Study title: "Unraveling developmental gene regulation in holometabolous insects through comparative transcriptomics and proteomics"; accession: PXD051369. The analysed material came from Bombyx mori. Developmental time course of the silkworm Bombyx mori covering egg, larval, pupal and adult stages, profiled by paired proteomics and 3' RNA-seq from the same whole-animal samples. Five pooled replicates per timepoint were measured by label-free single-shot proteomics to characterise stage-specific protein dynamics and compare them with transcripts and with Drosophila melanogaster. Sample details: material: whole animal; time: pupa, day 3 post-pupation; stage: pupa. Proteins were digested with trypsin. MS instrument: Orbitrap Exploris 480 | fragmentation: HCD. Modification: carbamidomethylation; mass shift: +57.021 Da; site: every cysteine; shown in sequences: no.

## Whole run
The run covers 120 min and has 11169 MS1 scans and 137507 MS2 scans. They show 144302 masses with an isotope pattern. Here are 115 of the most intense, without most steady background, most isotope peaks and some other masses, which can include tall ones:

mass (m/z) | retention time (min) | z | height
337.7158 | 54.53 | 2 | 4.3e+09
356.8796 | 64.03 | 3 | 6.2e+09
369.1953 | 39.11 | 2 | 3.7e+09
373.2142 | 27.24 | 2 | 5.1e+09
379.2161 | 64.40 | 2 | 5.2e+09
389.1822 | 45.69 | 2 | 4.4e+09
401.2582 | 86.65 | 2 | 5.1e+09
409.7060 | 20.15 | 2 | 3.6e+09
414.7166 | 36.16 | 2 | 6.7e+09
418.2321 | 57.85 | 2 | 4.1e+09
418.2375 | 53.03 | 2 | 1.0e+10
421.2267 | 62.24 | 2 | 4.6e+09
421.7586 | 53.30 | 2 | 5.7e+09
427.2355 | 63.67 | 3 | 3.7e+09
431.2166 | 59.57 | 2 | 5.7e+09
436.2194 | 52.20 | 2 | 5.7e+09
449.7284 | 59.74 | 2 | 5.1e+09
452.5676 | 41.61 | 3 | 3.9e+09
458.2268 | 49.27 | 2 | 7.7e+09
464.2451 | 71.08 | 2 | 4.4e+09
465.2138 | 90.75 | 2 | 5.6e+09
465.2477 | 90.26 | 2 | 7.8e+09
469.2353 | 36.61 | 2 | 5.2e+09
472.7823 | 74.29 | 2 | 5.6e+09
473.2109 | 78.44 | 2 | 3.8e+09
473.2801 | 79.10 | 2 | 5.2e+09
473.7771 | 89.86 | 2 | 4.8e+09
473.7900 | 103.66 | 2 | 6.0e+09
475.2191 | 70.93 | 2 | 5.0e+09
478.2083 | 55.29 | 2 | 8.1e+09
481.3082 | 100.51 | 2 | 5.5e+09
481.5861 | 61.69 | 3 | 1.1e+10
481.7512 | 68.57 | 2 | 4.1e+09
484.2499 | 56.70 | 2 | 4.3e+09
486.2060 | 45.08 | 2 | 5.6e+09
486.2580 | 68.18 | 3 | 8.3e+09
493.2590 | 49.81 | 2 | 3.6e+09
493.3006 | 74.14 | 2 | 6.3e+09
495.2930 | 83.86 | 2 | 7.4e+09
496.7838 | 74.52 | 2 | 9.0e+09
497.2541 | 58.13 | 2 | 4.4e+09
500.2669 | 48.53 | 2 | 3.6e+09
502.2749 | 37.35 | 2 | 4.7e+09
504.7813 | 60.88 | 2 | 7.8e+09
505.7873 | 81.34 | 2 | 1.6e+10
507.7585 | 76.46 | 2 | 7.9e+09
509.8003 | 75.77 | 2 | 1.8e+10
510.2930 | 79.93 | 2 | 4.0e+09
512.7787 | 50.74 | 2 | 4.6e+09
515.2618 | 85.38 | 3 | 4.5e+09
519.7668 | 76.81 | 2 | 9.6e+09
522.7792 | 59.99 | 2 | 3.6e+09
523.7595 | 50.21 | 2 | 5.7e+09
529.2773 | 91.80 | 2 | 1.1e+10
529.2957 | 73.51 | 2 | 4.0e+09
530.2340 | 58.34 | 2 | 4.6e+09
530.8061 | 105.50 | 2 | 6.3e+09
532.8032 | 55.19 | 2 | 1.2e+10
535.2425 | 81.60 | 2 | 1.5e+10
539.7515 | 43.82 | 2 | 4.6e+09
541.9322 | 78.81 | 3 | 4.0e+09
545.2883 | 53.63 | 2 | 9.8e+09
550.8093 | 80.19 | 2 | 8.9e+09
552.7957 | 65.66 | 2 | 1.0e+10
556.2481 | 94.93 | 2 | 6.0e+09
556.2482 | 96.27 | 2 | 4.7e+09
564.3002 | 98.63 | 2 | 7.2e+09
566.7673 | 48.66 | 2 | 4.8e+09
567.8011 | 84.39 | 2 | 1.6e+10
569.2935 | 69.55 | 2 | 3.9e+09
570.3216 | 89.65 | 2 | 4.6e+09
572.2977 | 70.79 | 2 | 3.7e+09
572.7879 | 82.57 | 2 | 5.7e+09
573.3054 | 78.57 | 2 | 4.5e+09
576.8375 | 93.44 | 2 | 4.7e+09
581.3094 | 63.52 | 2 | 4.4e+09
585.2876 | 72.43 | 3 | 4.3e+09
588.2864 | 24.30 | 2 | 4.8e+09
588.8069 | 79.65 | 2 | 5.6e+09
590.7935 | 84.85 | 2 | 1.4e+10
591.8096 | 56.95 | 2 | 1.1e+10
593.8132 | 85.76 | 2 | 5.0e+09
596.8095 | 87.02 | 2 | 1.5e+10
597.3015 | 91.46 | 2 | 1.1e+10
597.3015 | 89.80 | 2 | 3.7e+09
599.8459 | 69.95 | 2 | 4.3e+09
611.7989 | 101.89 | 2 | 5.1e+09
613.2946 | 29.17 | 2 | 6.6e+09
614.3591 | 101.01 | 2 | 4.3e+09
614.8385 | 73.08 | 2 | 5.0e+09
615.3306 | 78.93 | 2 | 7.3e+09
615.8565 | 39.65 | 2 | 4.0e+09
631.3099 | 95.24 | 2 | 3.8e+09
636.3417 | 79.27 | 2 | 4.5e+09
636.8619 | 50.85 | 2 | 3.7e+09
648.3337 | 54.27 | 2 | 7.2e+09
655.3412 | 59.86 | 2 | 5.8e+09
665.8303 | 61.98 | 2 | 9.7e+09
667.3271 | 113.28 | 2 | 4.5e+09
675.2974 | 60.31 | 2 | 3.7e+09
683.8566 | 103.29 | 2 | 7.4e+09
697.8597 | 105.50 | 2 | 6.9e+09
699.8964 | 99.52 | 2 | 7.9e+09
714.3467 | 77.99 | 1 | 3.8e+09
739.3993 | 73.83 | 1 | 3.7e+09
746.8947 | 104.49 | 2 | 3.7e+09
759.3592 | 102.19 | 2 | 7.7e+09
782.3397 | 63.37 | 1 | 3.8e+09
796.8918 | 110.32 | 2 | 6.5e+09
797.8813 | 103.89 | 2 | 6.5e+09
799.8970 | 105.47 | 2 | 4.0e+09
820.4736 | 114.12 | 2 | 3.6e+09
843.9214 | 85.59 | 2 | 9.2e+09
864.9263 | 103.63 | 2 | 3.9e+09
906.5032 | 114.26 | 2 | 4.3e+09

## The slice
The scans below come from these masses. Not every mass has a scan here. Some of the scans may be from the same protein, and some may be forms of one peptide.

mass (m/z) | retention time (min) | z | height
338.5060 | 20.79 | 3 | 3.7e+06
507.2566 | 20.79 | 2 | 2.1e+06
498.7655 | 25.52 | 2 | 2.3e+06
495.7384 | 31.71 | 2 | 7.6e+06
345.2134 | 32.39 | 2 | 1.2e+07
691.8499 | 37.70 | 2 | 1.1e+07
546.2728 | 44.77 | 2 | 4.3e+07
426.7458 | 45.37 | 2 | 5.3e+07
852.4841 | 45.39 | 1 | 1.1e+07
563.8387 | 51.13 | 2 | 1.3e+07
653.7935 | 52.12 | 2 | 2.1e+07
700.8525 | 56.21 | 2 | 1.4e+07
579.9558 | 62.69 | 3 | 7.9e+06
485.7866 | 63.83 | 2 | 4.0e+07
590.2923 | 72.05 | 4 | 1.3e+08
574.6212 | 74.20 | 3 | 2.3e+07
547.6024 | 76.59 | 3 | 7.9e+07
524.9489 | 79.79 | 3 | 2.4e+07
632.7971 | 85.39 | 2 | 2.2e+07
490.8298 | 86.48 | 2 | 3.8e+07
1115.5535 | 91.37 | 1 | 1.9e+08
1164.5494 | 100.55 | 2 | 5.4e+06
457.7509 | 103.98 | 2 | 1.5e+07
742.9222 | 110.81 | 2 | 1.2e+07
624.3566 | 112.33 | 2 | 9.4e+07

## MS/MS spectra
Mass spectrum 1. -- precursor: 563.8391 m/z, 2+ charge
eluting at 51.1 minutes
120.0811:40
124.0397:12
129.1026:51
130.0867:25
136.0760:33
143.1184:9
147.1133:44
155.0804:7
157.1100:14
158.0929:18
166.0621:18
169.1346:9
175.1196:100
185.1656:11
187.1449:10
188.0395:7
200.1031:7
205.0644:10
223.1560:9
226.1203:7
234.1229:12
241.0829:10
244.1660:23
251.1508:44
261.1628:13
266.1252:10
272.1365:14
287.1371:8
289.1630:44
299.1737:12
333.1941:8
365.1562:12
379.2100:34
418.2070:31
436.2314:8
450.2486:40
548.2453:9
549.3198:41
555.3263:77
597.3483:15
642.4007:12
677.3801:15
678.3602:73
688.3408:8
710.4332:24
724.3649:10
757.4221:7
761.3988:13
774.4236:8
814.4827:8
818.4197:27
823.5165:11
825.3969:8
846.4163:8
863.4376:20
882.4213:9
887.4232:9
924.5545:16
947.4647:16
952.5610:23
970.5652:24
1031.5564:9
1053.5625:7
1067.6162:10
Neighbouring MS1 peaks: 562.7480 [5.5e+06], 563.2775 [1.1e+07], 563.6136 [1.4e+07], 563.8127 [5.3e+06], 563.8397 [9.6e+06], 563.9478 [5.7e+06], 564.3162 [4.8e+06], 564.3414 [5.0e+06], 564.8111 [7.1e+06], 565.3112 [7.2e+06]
Likeliest peptide: RGVNAVLLER, probability 99%
Protein: Sarcosine dehydrogenase, mitochondrial (A0A8R2AUL4)
Peak annotations:
y1-H2O 157.1100
y1-NH3 158.0929
y1 175.1196
y2-NH3 287.1371
precursor-NH3²⁺ 555.3263
b6 597.3483
b7 710.4332
y7 814.4827
b8 823.5165
b9 952.5610
y9 970.5652
Probably mixed in: IHQAVQEGM(ox)IFENR (3+), giving b2 251.1508, y2 289.1630, b3 379.2100, y3 418.2070, b4 450.2486, b5 549.3198, y5 678.3602, y6 825.3969, b8 863.4376, y7 882.4213

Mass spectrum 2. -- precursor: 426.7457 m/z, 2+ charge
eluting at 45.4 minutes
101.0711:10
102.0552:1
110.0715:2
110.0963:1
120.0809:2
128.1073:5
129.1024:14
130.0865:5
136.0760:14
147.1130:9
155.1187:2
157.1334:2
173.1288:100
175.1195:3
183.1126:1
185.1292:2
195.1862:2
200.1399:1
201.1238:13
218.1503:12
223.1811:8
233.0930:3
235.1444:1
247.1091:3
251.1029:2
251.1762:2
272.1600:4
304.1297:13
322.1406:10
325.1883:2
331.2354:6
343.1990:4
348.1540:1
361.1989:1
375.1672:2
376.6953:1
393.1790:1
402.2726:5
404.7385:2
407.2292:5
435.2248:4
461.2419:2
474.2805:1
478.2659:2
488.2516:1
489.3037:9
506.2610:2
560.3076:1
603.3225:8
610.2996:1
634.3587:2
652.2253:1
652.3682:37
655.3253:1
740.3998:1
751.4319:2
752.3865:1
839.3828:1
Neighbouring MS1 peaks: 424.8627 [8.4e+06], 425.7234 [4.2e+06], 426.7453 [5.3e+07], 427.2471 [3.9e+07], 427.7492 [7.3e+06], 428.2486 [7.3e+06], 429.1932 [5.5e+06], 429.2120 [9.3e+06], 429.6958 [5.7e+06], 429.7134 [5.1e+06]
Likeliest peptide: TVYSALAK, probability 99%
Protein: Sarcosine dehydrogenase, mitochondrial (A0A8R2AUL4)
Peak annotations:
y1-H2O 129.1024
y1-NH3 130.0865
Imm-Y 136.0760
y1 147.1130
internal-AL-CO 157.1334
a2 173.1288
b2-H2O 183.1126
internal-AL 185.1292
y2-H2O 200.1399
b2 201.1238
y2 218.1503
internal-YS-H2O 233.0930
internal-YS 251.1029
internal-SAL 272.1600
internal-YSA-H2O 304.1297
internal-YSA 322.1406
y3 331.2354
internal-SALA 343.1990
y4 402.2726
internal-YSAL 435.2248
y5 489.3037
y6-H2O 634.3587
y6 652.3682
y7 751.4319

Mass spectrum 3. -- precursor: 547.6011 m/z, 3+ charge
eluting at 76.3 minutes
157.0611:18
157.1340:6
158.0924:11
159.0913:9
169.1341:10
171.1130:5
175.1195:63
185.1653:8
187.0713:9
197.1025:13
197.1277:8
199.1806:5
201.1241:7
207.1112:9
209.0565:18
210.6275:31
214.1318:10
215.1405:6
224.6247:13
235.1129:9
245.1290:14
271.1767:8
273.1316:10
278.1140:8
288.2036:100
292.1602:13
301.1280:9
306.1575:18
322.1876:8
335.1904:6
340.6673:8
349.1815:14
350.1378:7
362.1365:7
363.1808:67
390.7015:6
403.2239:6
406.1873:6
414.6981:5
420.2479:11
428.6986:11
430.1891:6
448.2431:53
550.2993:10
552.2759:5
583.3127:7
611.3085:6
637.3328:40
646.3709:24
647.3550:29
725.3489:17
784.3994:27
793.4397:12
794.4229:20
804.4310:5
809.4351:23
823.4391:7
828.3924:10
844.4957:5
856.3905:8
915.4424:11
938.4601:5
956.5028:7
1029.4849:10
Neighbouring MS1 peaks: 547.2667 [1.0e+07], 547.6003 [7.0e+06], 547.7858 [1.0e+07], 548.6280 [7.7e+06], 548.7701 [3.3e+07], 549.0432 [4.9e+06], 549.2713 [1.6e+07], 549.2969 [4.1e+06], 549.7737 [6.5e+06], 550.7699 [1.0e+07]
Likeliest peptide: GRPHYNMFSFDIR isolated at M+1, probability 99%
Protein: Sarcosine dehydrogenase, mitochondrial (A0A8R2AUL4)
Peak annotations:
y1-NH3 158.0924
y1 175.1195
b2-NH3 197.1025
b2 214.1318
b4²⁺ 224.6247
y2-NH3 271.1767
internal-YN 278.1140
y2 288.2036
internal-HY 301.1280
b5²⁺ 306.1575
internal-SFD 350.1378
b6²⁺ 363.1808
a4 420.2479
b7²⁺ 428.6986
b4 448.2431
y4 550.2993
a5 583.3127
b5 611.3085
y5 637.3328
b6 725.3489
y6 784.3994
a7 828.3924
b7 856.3905
y7 915.4424
y8 1029.4849

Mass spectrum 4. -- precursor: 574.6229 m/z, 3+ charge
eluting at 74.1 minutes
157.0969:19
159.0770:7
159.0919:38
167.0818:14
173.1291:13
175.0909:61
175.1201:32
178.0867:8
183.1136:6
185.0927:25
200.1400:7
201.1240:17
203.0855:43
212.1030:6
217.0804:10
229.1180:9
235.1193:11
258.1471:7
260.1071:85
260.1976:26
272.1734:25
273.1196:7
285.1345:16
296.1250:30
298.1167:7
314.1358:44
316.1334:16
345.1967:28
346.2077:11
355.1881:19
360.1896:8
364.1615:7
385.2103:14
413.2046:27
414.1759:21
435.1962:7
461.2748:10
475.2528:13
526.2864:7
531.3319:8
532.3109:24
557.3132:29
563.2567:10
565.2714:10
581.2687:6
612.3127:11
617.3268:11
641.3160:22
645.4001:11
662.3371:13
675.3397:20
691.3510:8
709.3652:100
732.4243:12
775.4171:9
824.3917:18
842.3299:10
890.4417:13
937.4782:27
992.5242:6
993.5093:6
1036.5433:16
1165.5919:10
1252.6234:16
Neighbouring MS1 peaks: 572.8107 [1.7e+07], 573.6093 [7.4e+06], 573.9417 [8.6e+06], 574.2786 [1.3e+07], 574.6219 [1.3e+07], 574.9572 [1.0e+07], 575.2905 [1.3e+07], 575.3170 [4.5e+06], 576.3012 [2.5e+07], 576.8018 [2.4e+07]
Likeliest peptide: AMGIPSEVLDPHEAQK, probability 99%
Protein: Sarcosine dehydrogenase, mitochondrial (A0A8R2AUL4)
Peak annotations:
a2 175.0909
b2 203.0855
y2-NH3 258.1471
b3 260.1071
internal-PSE-H2O 296.1250
internal-PSE 314.1358
y3 346.2077
y6²⁺ 355.1881
internal-PHE 364.1615
internal-PSEV 413.2046
y4 475.2528
internal-PSEVL 526.2864
internal-PHEAQ 563.2567
y5 612.3127
internal-PSEVLD 641.3160
y12²⁺ 675.3397
y6-H2O 691.3510
y6 709.3652
y7 824.3917
y8 937.4782
y9 1036.5433
y10 1165.5919
y11 1252.6234

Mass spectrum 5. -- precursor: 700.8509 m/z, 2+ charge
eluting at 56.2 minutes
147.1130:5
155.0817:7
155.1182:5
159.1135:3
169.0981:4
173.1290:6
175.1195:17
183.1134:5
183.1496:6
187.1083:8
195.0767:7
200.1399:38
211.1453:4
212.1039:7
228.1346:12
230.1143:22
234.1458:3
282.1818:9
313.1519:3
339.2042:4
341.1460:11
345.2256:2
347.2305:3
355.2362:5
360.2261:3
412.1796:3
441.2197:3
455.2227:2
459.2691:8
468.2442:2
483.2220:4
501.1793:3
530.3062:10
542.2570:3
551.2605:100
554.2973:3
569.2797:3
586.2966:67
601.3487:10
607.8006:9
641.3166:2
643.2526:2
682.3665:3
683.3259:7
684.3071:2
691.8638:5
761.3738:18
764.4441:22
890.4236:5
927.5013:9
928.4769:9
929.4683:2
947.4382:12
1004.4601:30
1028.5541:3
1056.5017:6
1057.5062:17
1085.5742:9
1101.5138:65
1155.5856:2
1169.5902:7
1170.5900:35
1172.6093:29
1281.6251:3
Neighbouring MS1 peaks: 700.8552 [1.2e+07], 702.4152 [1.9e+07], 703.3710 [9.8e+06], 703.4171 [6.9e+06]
Likeliest peptide: VSLPGGECAAGGAVR, probability 99%
Protein: Radical SAM core domain-containing protein (A0A8R2R8J8)
Peak annotations:
internal-PG 155.0817
a2 159.1135
b2-H2O 169.0981
y1 175.1195
internal-LP-CO 183.1496
b2 187.1083
internal-LP 211.1453
internal-PGG 212.1039
internal-GAV 228.1346
b3-H2O 282.1818
internal-PGGE 341.1460
y3 345.2256
y5 459.2691
internal-PGGEC 501.1793
y6 530.3062
y12-H2O²⁺ 542.2570
y12²⁺ 551.2605
y7 601.3487
y13²⁺ 607.8006
y8 761.3738
y9 890.4236
y10 947.4382
y11 1004.4601
y12 1101.5138

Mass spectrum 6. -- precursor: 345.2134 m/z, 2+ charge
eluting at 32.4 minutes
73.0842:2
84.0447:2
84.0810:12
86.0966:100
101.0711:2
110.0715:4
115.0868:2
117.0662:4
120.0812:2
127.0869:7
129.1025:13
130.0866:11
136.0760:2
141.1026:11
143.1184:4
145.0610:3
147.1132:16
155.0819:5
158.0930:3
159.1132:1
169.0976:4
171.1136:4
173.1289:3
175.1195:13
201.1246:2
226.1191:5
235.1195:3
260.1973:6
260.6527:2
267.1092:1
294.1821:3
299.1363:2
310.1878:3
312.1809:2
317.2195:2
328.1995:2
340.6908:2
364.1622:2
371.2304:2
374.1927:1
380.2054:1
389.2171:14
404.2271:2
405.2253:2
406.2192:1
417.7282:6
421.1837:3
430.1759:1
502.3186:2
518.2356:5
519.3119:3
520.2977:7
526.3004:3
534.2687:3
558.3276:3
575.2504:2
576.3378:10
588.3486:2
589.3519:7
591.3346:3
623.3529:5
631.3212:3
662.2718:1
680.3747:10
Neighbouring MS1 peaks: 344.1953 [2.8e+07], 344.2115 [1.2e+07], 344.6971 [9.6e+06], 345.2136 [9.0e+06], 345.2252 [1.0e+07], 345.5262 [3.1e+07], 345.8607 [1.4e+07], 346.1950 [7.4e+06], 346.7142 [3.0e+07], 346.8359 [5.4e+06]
Likeliest peptide: LGTTGIK, probability 75%
Protein: Sarcosine dehydrogenase, mitochondrial (A0A8R2AUL4), if the peptide is right
Peak annotations:
Imm-K-NH3 84.0810
Imm-L/I 86.0966
y1-H2O 129.1025
y1-NH3 130.0866
a2 143.1184
y1 147.1132
b2 171.1136
y4-NH3²⁺ 201.1246
y2 260.1973
y3 317.2195
y5 519.3119
y6-H2O 558.3276
y6 576.3378

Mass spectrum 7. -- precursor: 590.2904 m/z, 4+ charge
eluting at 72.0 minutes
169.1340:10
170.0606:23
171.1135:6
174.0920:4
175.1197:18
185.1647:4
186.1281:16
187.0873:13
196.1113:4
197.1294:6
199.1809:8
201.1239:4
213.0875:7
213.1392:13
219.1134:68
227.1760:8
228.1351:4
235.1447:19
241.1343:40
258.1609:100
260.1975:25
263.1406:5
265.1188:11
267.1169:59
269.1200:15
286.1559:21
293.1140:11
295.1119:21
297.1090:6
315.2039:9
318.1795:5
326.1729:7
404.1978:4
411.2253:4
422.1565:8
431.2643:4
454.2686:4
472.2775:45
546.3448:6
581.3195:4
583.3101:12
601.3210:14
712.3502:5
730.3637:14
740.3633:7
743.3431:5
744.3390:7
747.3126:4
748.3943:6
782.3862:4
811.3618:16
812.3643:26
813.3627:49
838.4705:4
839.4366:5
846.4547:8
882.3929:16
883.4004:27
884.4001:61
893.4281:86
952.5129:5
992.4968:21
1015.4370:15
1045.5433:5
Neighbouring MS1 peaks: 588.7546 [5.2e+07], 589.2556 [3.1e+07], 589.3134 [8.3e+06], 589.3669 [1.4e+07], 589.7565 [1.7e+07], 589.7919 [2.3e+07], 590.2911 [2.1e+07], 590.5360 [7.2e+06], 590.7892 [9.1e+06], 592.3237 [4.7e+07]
Likeliest peptide: VYEDCPVVDVHYSHNLLGNK, probability 90%
Protein: Sarcosine dehydrogenase, mitochondrial (A0A8R2AUL4)
Peak annotations:
a2 235.1447
b2 263.1406
y3 318.1795
y4 431.2643
y13²⁺ 748.3943
y15²⁺ 846.4547
y9 1045.5433
Probably mixed in: WVYEEPDLK (2+), giving y2 260.1975, b2 286.1559, y4 472.2775, y5 601.3210, y6 730.3637, y7 893.4281, y8 992.4968

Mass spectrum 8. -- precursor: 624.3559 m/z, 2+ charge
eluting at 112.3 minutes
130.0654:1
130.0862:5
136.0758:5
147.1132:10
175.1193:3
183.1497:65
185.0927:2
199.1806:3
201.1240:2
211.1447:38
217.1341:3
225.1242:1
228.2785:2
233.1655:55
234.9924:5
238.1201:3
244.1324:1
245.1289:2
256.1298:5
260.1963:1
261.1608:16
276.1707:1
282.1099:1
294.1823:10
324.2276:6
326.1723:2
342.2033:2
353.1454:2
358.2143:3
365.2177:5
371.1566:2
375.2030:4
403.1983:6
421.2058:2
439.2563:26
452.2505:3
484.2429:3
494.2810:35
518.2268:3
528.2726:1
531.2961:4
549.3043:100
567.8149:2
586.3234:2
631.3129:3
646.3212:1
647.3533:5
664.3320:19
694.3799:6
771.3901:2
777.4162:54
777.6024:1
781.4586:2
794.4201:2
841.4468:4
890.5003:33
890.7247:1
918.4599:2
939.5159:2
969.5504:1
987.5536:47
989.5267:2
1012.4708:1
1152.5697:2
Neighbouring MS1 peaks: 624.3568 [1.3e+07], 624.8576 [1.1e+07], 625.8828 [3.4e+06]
Likeliest peptide: IFPLLDPSAFK, probability 99%
Protein: Sarcosine dehydrogenase, mitochondrial (A0A8R2AUL4)
Peak annotations:
y1-NH3 130.0862
y1 147.1132
internal-PL-CO 183.1497
internal-PS 185.0927
internal-PL 211.1447
internal-FP-CO 217.1341
a2 233.1655
internal-PSA-H2O 238.1201
internal-FP 245.1289
internal-PSA 256.1298
b2 261.1608
y2-H2O 276.1707
y2 294.1823
internal-PLL 324.2276
internal-LDP 326.1723
internal-LLD 342.2033
b3 358.2143
y3 365.2177
internal-DPSA 371.1566
internal-PSAF 403.1983
internal-PLLD 439.2563
y4 452.2505
y9²⁺ 494.2810
y5-H2O 531.2961
y5 549.3043
y10²⁺ 567.8149
y6-H2O 646.3212
y6 664.3320
y7 777.4162
y8 890.5003
y9-H2O 969.5504
y9 987.5536

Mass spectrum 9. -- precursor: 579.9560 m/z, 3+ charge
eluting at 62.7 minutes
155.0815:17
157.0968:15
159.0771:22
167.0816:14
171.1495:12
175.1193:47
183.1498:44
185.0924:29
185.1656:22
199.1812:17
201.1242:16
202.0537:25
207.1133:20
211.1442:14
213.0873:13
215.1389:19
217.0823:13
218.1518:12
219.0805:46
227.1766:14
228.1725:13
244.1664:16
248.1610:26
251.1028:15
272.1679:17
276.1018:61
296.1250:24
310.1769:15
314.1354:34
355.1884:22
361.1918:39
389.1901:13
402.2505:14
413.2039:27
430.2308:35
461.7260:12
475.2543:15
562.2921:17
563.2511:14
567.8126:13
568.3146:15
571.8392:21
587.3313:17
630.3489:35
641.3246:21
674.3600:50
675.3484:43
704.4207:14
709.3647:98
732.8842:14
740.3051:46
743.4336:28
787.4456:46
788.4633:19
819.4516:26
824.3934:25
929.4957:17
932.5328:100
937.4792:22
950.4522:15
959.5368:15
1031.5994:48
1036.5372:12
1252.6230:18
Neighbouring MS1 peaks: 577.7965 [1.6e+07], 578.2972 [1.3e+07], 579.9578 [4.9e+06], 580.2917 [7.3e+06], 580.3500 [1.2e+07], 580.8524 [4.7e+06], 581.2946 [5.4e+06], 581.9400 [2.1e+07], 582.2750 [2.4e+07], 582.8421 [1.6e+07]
Compared with scan 4, the neutral mass is about 16.00 Da heavier. Recurring here: that scan's y4, y6, y6²⁺, y7, y8, y9, y11 and y12²⁺. Moved by the same mass: that scan's b2 to 219.0805, b3 to 276.1018.
Likeliest peptide: AM(ox)GIPSEVLDPHEAQK, probability 98%
Protein: Sarcosine dehydrogenase, mitochondrial (A0A8R2AUL4)
Peak annotations:
b2-CH4SO 155.0815
b2 219.0805
b3 276.1018
internal-PSE-H2O 296.1250
internal-PSE 314.1354
y6²⁺ 355.1884
a4 361.1918
b4 389.1901
internal-PSEV 413.2039
y4 475.2543
y12²⁺ 675.3484
y6 709.3647
y7 824.3934
y8 937.4792
y9 1036.5372
y11 1252.6230
Probably mixed in: ETDALSLPDAK (2+), giving y2 218.1518, y4 430.2308, y6 630.3489, y7 743.4336, y9 929.4957

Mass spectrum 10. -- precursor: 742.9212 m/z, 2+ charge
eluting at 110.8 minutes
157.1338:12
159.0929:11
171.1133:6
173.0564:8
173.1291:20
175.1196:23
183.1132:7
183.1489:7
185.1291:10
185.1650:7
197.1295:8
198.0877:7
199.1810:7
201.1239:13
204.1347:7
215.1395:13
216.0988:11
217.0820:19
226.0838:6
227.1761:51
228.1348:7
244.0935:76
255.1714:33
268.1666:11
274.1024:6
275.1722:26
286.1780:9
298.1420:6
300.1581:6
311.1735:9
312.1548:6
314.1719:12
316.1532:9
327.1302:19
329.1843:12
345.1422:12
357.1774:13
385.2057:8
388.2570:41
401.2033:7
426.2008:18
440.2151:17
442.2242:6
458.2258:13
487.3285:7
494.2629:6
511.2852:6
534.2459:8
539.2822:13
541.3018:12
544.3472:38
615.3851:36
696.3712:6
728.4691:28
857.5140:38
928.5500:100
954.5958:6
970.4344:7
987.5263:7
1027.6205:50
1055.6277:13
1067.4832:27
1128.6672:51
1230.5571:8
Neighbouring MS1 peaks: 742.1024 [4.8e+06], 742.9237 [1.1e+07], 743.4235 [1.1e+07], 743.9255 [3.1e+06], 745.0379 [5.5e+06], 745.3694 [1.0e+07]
Likeliest peptide: GDALTVAEIAGVLGAK, probability 99%
Protein: Radical SAM core domain-containing protein (A0A8R2R8J8)
Peak annotations:
internal-AL-CO 157.1338
internal-VA 171.1133
b2 173.0564
internal-AL 185.1291
internal-LT-H2O 197.1295
y2-NH3 201.1239
internal-LT 215.1395
a3 216.0988
b3-H2O 226.0838
internal-AGV 228.1348
b3 244.0935
internal-ALT-H2O 268.1666
y3 275.1722
internal-ALT 286.1780
internal-DAL 300.1581
internal-AEI 314.1719
a4 329.1843
b4 357.1774
y4 388.2570
internal-DALT 401.2033
b5-H2O 440.2151
b5 458.2258
y5 487.3285
b6-H2O 539.2822
y6 544.3472
y7 615.3851
y8 728.4691
y9 857.5140
y10 928.5500
y11 1027.6205
y12 1128.6672

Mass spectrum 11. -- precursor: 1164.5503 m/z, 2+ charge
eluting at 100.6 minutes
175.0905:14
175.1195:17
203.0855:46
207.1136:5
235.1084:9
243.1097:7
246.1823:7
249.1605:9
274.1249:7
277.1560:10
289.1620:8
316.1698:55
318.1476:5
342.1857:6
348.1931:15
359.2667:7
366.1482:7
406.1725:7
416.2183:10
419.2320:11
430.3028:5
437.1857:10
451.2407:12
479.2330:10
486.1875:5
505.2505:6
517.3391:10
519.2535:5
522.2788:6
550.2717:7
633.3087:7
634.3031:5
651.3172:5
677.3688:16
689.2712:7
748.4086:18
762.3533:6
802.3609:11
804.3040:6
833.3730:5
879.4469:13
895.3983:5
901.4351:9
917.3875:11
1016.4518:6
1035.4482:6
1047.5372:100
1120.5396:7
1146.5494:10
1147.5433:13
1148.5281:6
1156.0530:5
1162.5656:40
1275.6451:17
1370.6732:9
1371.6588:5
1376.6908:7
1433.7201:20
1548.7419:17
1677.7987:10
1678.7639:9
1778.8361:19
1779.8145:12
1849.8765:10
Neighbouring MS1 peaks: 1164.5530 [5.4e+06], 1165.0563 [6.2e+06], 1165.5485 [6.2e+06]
Likeliest peptide: MALYATEDGTIDPAMACSALVK, probability 99%
Protein: Sarcosine dehydrogenase, mitochondrial (A0A8R2AUL4)
Peak annotations:
a2 175.0905
b2 203.0855
internal-YA-CO 207.1136
internal-YA 235.1084
y2 246.1823
internal-LY-CO 249.1605
internal-AMA 274.1249
internal-LY 277.1560
b3 316.1698
internal-ALY 348.1931
y3 359.2667
internal-ALYA 419.2320
y4 430.3028
a4 451.2407
b4 479.2330
y5 517.3391
a5 522.2788
b5 550.2717
b6-H2O 633.3087
b6 651.3172
y6 677.3688
y7 748.4086
b7-H2O 762.3533
y8 879.4469
b8 895.3983
b10-H2O 1035.4482
y10 1047.5372
b11-H2O 1148.5281
y11 1162.5656
y12 1275.6451
y13 1376.6908
y14 1433.7201
y15 1548.7419
y16 1677.7987
y17 1778.8361
y18 1849.8765

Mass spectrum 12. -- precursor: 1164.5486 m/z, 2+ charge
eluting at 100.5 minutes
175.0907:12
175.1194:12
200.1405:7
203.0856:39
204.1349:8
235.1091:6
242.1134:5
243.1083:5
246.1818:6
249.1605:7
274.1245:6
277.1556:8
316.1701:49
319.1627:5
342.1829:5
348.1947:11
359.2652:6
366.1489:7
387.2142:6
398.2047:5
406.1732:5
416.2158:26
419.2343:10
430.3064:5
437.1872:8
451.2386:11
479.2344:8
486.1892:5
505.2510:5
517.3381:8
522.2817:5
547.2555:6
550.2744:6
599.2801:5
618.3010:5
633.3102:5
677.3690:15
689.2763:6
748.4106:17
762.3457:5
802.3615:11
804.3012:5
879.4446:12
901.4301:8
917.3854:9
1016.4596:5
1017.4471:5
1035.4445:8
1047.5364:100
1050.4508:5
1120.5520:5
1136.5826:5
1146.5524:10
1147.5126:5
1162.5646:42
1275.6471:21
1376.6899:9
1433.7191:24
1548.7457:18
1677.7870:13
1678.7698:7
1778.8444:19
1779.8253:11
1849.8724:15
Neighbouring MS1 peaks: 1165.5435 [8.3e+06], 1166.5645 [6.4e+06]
Same precursor as scan 11 and at about the same time. Recurring here: scan 11's y11, y12, y13, y14, y15, y16, y17 and y18.
Likeliest peptide: MALYATEDGTIDPAMACSALVK, probability 99%
Protein: Sarcosine dehydrogenase, mitochondrial (A0A8R2AUL4)
Peak annotations:
a2 175.0907
b2 203.0856
internal-YA 235.1091
y2 246.1818
internal-LY-CO 249.1605
internal-AMA 274.1245
internal-LY 277.1556
b3 316.1701
internal-ALY 348.1947
y3 359.2652
y4 430.3064
a4 451.2386
b4 479.2344
y5 517.3381
b5 550.2744
b6-H2O 633.3102
y6 677.3690
y7 748.4106
b7-H2O 762.3457
y8 879.4446
b10-H2O 1035.4445
y10 1047.5364
y11 1162.5646
y12 1275.6471
y13 1376.6899
y14 1433.7191
y15 1548.7457
y16 1677.7870
y17 1778.8444
y18 1849.8724

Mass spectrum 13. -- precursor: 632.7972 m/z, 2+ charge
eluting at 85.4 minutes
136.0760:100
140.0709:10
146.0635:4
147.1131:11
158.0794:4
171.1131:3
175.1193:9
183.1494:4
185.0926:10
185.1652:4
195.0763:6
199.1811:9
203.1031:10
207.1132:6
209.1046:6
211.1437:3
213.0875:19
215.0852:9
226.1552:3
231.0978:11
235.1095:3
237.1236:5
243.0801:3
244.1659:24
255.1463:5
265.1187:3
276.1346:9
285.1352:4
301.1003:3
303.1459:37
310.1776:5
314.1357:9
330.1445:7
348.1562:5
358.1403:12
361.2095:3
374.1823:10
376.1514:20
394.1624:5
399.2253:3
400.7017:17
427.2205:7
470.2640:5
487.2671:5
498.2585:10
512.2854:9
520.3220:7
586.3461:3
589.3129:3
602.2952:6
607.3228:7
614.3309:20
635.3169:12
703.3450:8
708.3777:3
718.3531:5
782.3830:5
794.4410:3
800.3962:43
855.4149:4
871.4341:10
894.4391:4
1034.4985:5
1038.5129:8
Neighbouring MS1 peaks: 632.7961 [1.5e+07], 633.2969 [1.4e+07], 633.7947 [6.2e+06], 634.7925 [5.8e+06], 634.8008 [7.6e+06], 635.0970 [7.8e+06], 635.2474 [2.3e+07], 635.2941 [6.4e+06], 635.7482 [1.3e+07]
Likeliest peptide: ETYAPTDLAHF, probability 99%
Protein: Radical SAM core domain-containing protein (A0A8R2R8J8)
Peak annotations:
Imm-Y 136.0760
a2 203.1031
internal-YA-CO 207.1132
internal-AH 209.1046
b2-H2O 213.0875
b2 231.0978
internal-YA 235.1095
internal-TY-CO 237.1236
internal-TY 265.1187
y2-H2O 285.1352
y2 303.1459
internal-PTD 314.1357
y3 374.1823
b3-H2O 376.1514
b3 394.1624
y7²⁺ 400.7017
internal-PTDL 427.2205
y4 487.2671
internal-PTDLA 498.2585
y5 602.2952
internal-PTDLAH 635.3169
y6 703.3450
y7-H2O 782.3830
y7 800.3962
y8 871.4341
y9 1034.4985

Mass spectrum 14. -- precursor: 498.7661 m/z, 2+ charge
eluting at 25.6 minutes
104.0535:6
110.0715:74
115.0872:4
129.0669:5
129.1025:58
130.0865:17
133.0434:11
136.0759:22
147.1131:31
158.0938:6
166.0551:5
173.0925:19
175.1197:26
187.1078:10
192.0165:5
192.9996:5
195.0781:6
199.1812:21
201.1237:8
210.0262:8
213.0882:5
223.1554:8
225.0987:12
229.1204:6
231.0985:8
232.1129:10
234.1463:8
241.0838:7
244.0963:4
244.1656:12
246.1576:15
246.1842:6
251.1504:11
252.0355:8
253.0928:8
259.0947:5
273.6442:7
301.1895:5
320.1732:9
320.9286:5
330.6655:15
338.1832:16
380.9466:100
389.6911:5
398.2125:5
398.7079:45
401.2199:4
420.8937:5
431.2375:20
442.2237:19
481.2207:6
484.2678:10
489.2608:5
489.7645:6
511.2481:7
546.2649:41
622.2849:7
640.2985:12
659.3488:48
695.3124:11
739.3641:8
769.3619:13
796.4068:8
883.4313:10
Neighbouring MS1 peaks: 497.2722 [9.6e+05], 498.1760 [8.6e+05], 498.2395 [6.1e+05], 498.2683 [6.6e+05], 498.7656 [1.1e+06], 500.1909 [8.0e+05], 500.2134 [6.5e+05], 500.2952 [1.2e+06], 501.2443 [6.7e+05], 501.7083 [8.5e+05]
Likeliest peptide: LSHLDAQGR, probability 99%
Protein: Radical SAM core domain-containing protein (A0A8R2R8J8)
Peak annotations:
Imm-H 110.0715
y1-NH3 158.0938
y1 175.1197
b2 201.1237
b3-H2O 320.1732
b3 338.1832
y7²⁺ 398.7079
y4 431.2375
y8²⁺ 442.2237
precursor-H2O²⁺ 489.7645
y5 546.2649
y6 659.3488
y7 796.4068

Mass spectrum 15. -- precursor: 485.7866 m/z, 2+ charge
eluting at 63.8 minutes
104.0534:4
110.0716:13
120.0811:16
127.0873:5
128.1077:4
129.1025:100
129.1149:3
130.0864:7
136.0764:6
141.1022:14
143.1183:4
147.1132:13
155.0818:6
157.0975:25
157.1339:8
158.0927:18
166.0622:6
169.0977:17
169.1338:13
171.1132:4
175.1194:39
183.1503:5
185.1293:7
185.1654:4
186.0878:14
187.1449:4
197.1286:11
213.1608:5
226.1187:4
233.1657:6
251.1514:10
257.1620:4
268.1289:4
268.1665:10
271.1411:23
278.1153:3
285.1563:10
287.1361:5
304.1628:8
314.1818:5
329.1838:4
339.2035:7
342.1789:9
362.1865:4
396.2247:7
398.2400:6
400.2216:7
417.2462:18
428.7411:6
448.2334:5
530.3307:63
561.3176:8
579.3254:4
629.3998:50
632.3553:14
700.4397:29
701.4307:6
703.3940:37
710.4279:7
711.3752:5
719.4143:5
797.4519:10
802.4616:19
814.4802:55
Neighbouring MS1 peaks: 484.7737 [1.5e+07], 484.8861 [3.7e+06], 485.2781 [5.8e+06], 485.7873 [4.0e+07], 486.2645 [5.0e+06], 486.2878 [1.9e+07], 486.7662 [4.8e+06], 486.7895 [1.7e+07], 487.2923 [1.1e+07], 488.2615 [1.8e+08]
Likeliest peptide: GVNAVLLER, probability 99%
Protein: Sarcosine dehydrogenase, mitochondrial (A0A8R2AUL4)
Peak annotations:
a2 129.1025
Imm-R 129.1149
internal-AV-CO 143.1183
b2 157.0975
y1-NH3 158.0927
internal-AV 171.1132
y1 175.1194
internal-VL-CO 185.1654
internal-NA 186.0878
internal-VL 213.1608
b3 271.1411
internal-VNA 285.1563
y2-NH3 287.1361
y2 304.1628
a4 314.1818
b4 342.1789
internal-NAVL 398.2400
y3-NH3 400.2216
y3 417.2462
y4 530.3307
y5 629.3998
y6 700.4397
y7-NH3 797.4519
y7 814.4802

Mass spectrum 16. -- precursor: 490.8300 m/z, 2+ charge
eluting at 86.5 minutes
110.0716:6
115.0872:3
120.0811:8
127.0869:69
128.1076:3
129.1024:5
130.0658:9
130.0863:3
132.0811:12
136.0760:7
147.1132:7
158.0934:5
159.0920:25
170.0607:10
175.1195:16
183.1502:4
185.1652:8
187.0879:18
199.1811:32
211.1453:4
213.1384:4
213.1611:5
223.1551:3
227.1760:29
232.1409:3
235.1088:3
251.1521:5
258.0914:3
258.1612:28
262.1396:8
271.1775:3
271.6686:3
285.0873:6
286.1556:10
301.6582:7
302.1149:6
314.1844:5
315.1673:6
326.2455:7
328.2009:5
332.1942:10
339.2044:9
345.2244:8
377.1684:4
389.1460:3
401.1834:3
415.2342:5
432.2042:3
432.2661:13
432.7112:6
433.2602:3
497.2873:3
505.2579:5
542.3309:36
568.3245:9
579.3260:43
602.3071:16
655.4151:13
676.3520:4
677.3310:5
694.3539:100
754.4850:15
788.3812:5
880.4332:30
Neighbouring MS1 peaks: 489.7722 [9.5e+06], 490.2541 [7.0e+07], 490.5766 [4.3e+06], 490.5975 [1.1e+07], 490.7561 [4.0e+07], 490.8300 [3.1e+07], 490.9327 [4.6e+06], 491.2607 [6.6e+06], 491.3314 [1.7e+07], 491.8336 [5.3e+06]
Likeliest peptide: ILVLPIQGK, probability 99%
Protein: Protein takeout (A0A8R2M4I2)
Peak annotations:
y1-H2O 129.1024
y1-NH3 130.0863
y1 147.1132
a2 199.1811
b2 227.1760
y5²⁺ 271.6686
y3-H2O 314.1844
y3-NH3 315.1673
b3 326.2455
y3 332.1942
internal-PIQ 339.2044
y5 542.3309
y6 655.4151
y7 754.4850

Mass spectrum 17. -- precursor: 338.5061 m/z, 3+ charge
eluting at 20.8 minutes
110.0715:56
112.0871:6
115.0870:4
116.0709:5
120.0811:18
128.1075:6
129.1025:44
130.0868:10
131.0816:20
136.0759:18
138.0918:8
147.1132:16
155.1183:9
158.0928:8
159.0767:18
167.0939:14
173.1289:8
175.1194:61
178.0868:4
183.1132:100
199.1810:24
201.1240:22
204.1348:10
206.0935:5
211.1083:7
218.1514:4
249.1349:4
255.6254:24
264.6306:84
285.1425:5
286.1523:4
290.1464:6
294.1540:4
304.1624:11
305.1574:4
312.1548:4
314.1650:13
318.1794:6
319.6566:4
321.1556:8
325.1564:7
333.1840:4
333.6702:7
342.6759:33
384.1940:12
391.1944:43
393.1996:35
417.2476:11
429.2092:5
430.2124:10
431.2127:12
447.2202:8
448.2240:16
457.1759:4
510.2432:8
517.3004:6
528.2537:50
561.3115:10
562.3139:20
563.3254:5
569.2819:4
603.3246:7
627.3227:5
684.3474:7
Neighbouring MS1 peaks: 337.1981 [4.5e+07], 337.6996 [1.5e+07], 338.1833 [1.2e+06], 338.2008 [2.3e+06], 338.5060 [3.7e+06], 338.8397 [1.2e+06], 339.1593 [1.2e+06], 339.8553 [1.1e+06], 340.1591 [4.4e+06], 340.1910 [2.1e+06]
Likeliest peptide: EVTGVHTDR, probability 99%
Protein: Sarcosine dehydrogenase, mitochondrial (A0A8R2AUL4)
Peak annotations:
Imm-H 110.0715
Imm-R-NH3 112.0871
internal-TG-CO 131.0816
y1-NH3 158.0928
internal-TG 159.0767
y1 175.1194
a2 201.1240
b2-H2O 211.1083
y4-H2O²⁺ 255.6254
y4²⁺ 264.6306
y2 290.1464
y5-H2O²⁺ 305.1574
y5²⁺ 314.1650
y6-H2O²⁺ 333.6702
y6²⁺ 342.6759
y7-H2O²⁺ 384.1940
y3 391.1944
y7²⁺ 393.1996
y4-H2O 510.2432
y4 528.2537
y5 627.3227
y6 684.3474

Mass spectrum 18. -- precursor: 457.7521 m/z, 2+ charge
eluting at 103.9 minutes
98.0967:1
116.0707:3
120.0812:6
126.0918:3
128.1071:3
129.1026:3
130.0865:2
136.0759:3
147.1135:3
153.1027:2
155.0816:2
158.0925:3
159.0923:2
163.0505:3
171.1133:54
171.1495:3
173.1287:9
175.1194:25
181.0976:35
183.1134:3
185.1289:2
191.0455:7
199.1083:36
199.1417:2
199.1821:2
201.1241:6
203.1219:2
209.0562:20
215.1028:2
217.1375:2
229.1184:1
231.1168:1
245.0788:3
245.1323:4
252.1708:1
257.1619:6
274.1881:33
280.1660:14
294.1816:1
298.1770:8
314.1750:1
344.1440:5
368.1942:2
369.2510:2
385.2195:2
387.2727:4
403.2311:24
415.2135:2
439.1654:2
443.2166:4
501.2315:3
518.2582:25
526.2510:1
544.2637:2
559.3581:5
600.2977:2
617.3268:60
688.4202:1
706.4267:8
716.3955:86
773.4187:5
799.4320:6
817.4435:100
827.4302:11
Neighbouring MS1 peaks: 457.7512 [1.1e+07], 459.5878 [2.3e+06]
Likeliest peptide: unassigned

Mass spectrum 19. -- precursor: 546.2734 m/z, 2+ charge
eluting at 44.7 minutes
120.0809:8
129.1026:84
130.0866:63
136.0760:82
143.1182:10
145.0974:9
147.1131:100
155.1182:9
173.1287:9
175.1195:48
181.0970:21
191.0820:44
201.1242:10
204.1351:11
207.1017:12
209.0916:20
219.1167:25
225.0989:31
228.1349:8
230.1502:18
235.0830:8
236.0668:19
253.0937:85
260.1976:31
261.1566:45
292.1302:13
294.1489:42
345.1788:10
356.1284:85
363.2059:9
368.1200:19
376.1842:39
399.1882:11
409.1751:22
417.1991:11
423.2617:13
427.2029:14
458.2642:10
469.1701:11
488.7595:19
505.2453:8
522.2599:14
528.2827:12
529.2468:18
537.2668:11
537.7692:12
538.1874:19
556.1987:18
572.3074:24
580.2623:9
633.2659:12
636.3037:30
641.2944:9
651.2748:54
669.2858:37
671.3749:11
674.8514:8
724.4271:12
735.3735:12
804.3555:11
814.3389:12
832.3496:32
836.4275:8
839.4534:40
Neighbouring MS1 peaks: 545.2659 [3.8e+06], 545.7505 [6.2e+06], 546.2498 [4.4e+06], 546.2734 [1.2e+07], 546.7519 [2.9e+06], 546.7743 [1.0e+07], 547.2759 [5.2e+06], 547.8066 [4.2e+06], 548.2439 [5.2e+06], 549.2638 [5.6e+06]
Likeliest peptide: DHDTSLYIK, probability 99%
Protein: Sarcosine dehydrogenase, mitochondrial (A0A8R2AUL4)
Peak annotations:
y1-H2O 129.1026
y1-NH3 130.0866
Imm-Y 136.0760
y1 147.1131
internal-SL-CO 173.1287
internal-SL 201.1242
a2 225.0989
b2 253.0937
y2 260.1976
b3 368.1200
internal-DTSL 417.1991
y3 423.2617
b4 469.1701
y8²⁺ 488.7595
precursor-H2O²⁺ 537.2668
precursor-H2O²⁺ M+1 537.7692
b5-H2O 538.1874
b5 556.1987
a6 641.2944
b6-H2O 651.2748
b6 669.2858
y6 724.4271
a7 804.3555
b7-H2O 814.3389
b7 832.3496
y7 839.4534

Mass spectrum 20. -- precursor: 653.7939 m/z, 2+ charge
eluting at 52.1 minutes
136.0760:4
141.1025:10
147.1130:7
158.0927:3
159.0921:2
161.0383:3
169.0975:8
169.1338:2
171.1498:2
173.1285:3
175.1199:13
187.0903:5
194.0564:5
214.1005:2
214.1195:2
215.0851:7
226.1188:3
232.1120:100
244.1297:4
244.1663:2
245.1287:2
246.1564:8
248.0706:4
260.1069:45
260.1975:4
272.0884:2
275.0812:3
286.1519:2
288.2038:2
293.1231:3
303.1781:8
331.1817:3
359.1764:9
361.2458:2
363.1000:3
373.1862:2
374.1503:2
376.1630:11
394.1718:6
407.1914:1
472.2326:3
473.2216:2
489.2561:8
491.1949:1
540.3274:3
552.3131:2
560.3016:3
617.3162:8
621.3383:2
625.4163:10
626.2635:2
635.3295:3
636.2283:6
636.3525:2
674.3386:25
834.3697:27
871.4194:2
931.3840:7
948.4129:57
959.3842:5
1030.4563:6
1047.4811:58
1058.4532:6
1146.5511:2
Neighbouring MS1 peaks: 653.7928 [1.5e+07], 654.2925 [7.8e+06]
Likeliest peptide: CVVNCGGAWGAR, probability 99%
Protein: Sarcosine dehydrogenase, mitochondrial (A0A8R2AUL4)
Peak annotations:
y1-NH3 158.0927
Imm-W 159.0921
y1 175.1199
internal-VN 214.1195
a2 232.1120
y2 246.1564
b2 260.1069
internal-NC 275.0812
y3-NH3 286.1519
y3 303.1781
a3 331.1817
b3 359.1764
internal-VNC 374.1503
y4-NH3 472.2326
b4 473.2216
y4 489.2561
y6 617.3162
y7 674.3386
y8 834.3697
y9-NH3 931.3840
y9 948.4129
y10-NH3 1030.4563
y10 1047.4811
y11 1146.5511

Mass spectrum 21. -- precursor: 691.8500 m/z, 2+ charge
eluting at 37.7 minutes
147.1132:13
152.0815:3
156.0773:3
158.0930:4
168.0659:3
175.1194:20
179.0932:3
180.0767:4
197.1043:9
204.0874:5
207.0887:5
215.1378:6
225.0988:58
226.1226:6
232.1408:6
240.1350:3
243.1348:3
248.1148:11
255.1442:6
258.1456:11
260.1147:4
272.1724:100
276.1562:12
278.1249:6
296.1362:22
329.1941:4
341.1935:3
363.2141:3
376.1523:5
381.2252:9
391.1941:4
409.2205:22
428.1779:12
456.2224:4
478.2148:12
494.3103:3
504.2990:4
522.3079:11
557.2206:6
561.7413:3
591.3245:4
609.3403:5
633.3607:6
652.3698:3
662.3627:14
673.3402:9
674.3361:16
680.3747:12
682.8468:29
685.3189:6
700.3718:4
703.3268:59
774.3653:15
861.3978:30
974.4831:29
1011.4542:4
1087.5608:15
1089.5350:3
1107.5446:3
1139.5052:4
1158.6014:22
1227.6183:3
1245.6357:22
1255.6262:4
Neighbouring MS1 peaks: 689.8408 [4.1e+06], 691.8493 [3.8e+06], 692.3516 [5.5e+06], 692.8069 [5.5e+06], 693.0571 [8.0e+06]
Likeliest peptide: HSAILSAPQSDEK, probability 99%
Protein: t-SNARE coiled-coil homology domain-containing protein (A0A8R2R048)
Peak annotations:
y1 147.1132
a2 197.1043
b2-H2O 207.0887
b2 225.0988
y2-H2O 258.1456
y2 276.1562
b3-H2O 278.1249
b3 296.1362
a4 381.2252
b4 409.2205
internal-PQSD 428.1779
y4 478.2148
a5 494.3103
b5-H2O 504.2990
b5 522.3079
internal-PQSDE 557.2206
b6-H2O 591.3245
b6 609.3403
b7-H2O 662.3627
b7 680.3747
precursor-H2O²⁺ 682.8468
y6-H2O 685.3189
y6 703.3268
y7 774.3653
y8 861.3978
y9 974.4831
y10 1087.5608
b11-H2O 1089.5350
b11 1107.5446
y11 1158.6014
y12-H2O 1227.6183
y12 1245.6357

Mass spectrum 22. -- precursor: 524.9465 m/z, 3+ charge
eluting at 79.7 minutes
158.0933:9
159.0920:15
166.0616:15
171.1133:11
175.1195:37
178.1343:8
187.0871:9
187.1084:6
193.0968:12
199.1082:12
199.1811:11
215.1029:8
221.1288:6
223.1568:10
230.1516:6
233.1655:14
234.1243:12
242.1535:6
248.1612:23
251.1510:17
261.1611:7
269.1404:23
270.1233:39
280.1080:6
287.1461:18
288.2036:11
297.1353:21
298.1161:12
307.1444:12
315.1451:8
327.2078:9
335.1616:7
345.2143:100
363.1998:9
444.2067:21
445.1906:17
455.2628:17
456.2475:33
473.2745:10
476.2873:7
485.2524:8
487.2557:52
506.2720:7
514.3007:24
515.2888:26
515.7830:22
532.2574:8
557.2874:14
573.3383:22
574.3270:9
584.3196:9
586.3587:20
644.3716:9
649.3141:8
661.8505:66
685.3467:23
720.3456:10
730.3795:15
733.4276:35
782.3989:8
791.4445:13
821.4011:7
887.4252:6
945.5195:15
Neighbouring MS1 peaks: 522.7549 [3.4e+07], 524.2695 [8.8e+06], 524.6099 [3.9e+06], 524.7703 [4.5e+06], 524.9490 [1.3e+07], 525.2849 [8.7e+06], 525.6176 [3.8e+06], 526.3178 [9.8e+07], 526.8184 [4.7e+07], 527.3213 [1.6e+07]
Likeliest peptide: HAYIVCEAIPEIR isolated at M+2, probability 35% or YQLHTLENDGLLR isolated at M+1, probability 10%
Different peptides fit this precursor.
Protein: Sarcosine dehydrogenase, mitochondrial (A0A8R2AUL4), if the peptide is right
Peak annotations for the leading candidate:
y1-NH3 158.0933
y1 175.1195
b4-H2O²⁺ 234.1243
y2 288.2036
b4 485.2524
y4 514.3007
b5 584.3196

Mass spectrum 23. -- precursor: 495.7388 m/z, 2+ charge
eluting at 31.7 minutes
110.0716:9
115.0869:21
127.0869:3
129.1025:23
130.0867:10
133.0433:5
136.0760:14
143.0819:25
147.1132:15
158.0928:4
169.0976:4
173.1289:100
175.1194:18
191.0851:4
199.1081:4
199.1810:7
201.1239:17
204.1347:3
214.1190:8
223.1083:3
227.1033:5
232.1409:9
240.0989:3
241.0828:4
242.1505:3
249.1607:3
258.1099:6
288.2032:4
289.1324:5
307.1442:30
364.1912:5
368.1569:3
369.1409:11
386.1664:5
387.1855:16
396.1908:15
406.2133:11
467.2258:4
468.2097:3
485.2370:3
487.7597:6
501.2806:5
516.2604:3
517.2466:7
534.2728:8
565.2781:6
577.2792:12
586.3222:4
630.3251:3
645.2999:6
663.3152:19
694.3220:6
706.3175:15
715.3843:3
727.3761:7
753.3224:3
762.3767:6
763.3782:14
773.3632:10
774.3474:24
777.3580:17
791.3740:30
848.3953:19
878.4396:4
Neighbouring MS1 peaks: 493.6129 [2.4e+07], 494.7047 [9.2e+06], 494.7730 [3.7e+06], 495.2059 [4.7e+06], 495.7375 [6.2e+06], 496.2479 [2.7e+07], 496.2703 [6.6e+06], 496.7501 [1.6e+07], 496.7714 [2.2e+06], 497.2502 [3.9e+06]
Likeliest peptide: AAAAECELR, probability 99%
Protein: Radical SAM core domain-containing protein (A0A8R2R8J8)
Peak annotations:
a2 115.0869
Imm-C(cam) 133.0433
b2 143.0819
y1-NH3 158.0928
y1 175.1194
b3 214.1190
y2 288.2032
b5-H2O 396.1908
y4 577.2792
y5 706.3175
y6 777.3580
y7 848.3953
Probably mixed in: SLQEQVCK (2+), giving y1 147.1132, b2 201.1239, y2 307.1442, y3 406.2133, y4 534.2728, y5 663.3152, y6 791.3740

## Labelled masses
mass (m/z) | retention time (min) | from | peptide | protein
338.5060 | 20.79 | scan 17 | EVTGVHTDR | Sarcosine dehydrogenase, mitochondrial (A0A8R2AUL4)
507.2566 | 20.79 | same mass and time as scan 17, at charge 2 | EVTGVHTDR | Sarcosine dehydrogenase, mitochondrial (A0A8R2AUL4)
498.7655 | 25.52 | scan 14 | LSHLDAQGR | Radical SAM core domain-containing protein (A0A8R2R8J8)
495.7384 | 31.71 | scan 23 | AAAAECELR | Radical SAM core domain-containing protein (A0A8R2R8J8)
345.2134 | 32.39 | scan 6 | LGTTGIK (uncertain) | Sarcosine dehydrogenase, mitochondrial (A0A8R2AUL4), if the peptide is right
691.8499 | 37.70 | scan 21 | HSAILSAPQSDEK | t-SNARE coiled-coil homology domain-containing protein (A0A8R2R048)
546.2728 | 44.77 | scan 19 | DHDTSLYIK | Sarcosine dehydrogenase, mitochondrial (A0A8R2AUL4)
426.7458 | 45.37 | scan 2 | TVYSALAK | Sarcosine dehydrogenase, mitochondrial (A0A8R2AUL4)
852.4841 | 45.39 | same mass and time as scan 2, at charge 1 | TVYSALAK | Sarcosine dehydrogenase, mitochondrial (A0A8R2AUL4)
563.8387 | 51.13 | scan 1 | RGVNAVLLER | Sarcosine dehydrogenase, mitochondrial (A0A8R2AUL4)
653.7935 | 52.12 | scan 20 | CVVNCGGAWGAR | Sarcosine dehydrogenase, mitochondrial (A0A8R2AUL4)
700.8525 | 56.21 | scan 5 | VSLPGGECAAGGAVR | Radical SAM core domain-containing protein (A0A8R2R8J8)
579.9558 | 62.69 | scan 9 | AM(ox)GIPSEVLDPHEAQK | Sarcosine dehydrogenase, mitochondrial (A0A8R2AUL4)
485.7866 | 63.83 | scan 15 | GVNAVLLER | Sarcosine dehydrogenase, mitochondrial (A0A8R2AUL4)
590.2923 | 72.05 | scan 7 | VYEDCPVVDVHYSHNLLGNK | Sarcosine dehydrogenase, mitochondrial (A0A8R2AUL4)
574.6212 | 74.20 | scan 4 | AMGIPSEVLDPHEAQK | Sarcosine dehydrogenase, mitochondrial (A0A8R2AUL4)
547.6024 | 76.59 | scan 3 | GRPHYNMFSFDIR isolated at M+1 | Sarcosine dehydrogenase, mitochondrial (A0A8R2AUL4)
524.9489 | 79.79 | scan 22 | HAYIVCEAIPEIR isolated at M+2 (only a guess) | Sarcosine dehydrogenase, mitochondrial (A0A8R2AUL4), if the peptide is right
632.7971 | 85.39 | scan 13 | ETYAPTDLAHF | Radical SAM core domain-containing protein (A0A8R2R8J8)
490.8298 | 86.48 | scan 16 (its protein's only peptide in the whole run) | ILVLPIQGK | Protein takeout (A0A8R2M4I2) (rests on one peptide)
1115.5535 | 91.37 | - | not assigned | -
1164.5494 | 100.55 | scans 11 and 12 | MALYATEDGTIDPAMACSALVK | Sarcosine dehydrogenase, mitochondrial (A0A8R2AUL4)
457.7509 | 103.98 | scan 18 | not assigned | -
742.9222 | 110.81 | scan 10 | GDALTVAEIAGVLGAK | Radical SAM core domain-containing protein (A0A8R2R8J8)
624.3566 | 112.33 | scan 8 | IFPLLDPSAFK | Sarcosine dehydrogenase, mitochondrial (A0A8R2AUL4)

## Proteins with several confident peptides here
- Scans 1, 2, 3, 4, 7, 8, 9, 11, 12, 15, 17, 19 and 20: 11 peptides of Sarcosine dehydrogenase, mitochondrial (A0A8R2AUL4). These scans cover residues 61-70, 103-110, 145-193, 202-230, 237-248, 284-292 and 403-415 of its 916 residues. Scans 6 and 22 may belong here too.
- Scans 5, 10, 13, 14 and 23: 5 peptides of Radical SAM core domain-containing protein (A0A8R2R8J8). These scans cover residues 432-440, 455-463, 480-495, 516-530 and 606-616 of its 616 residues.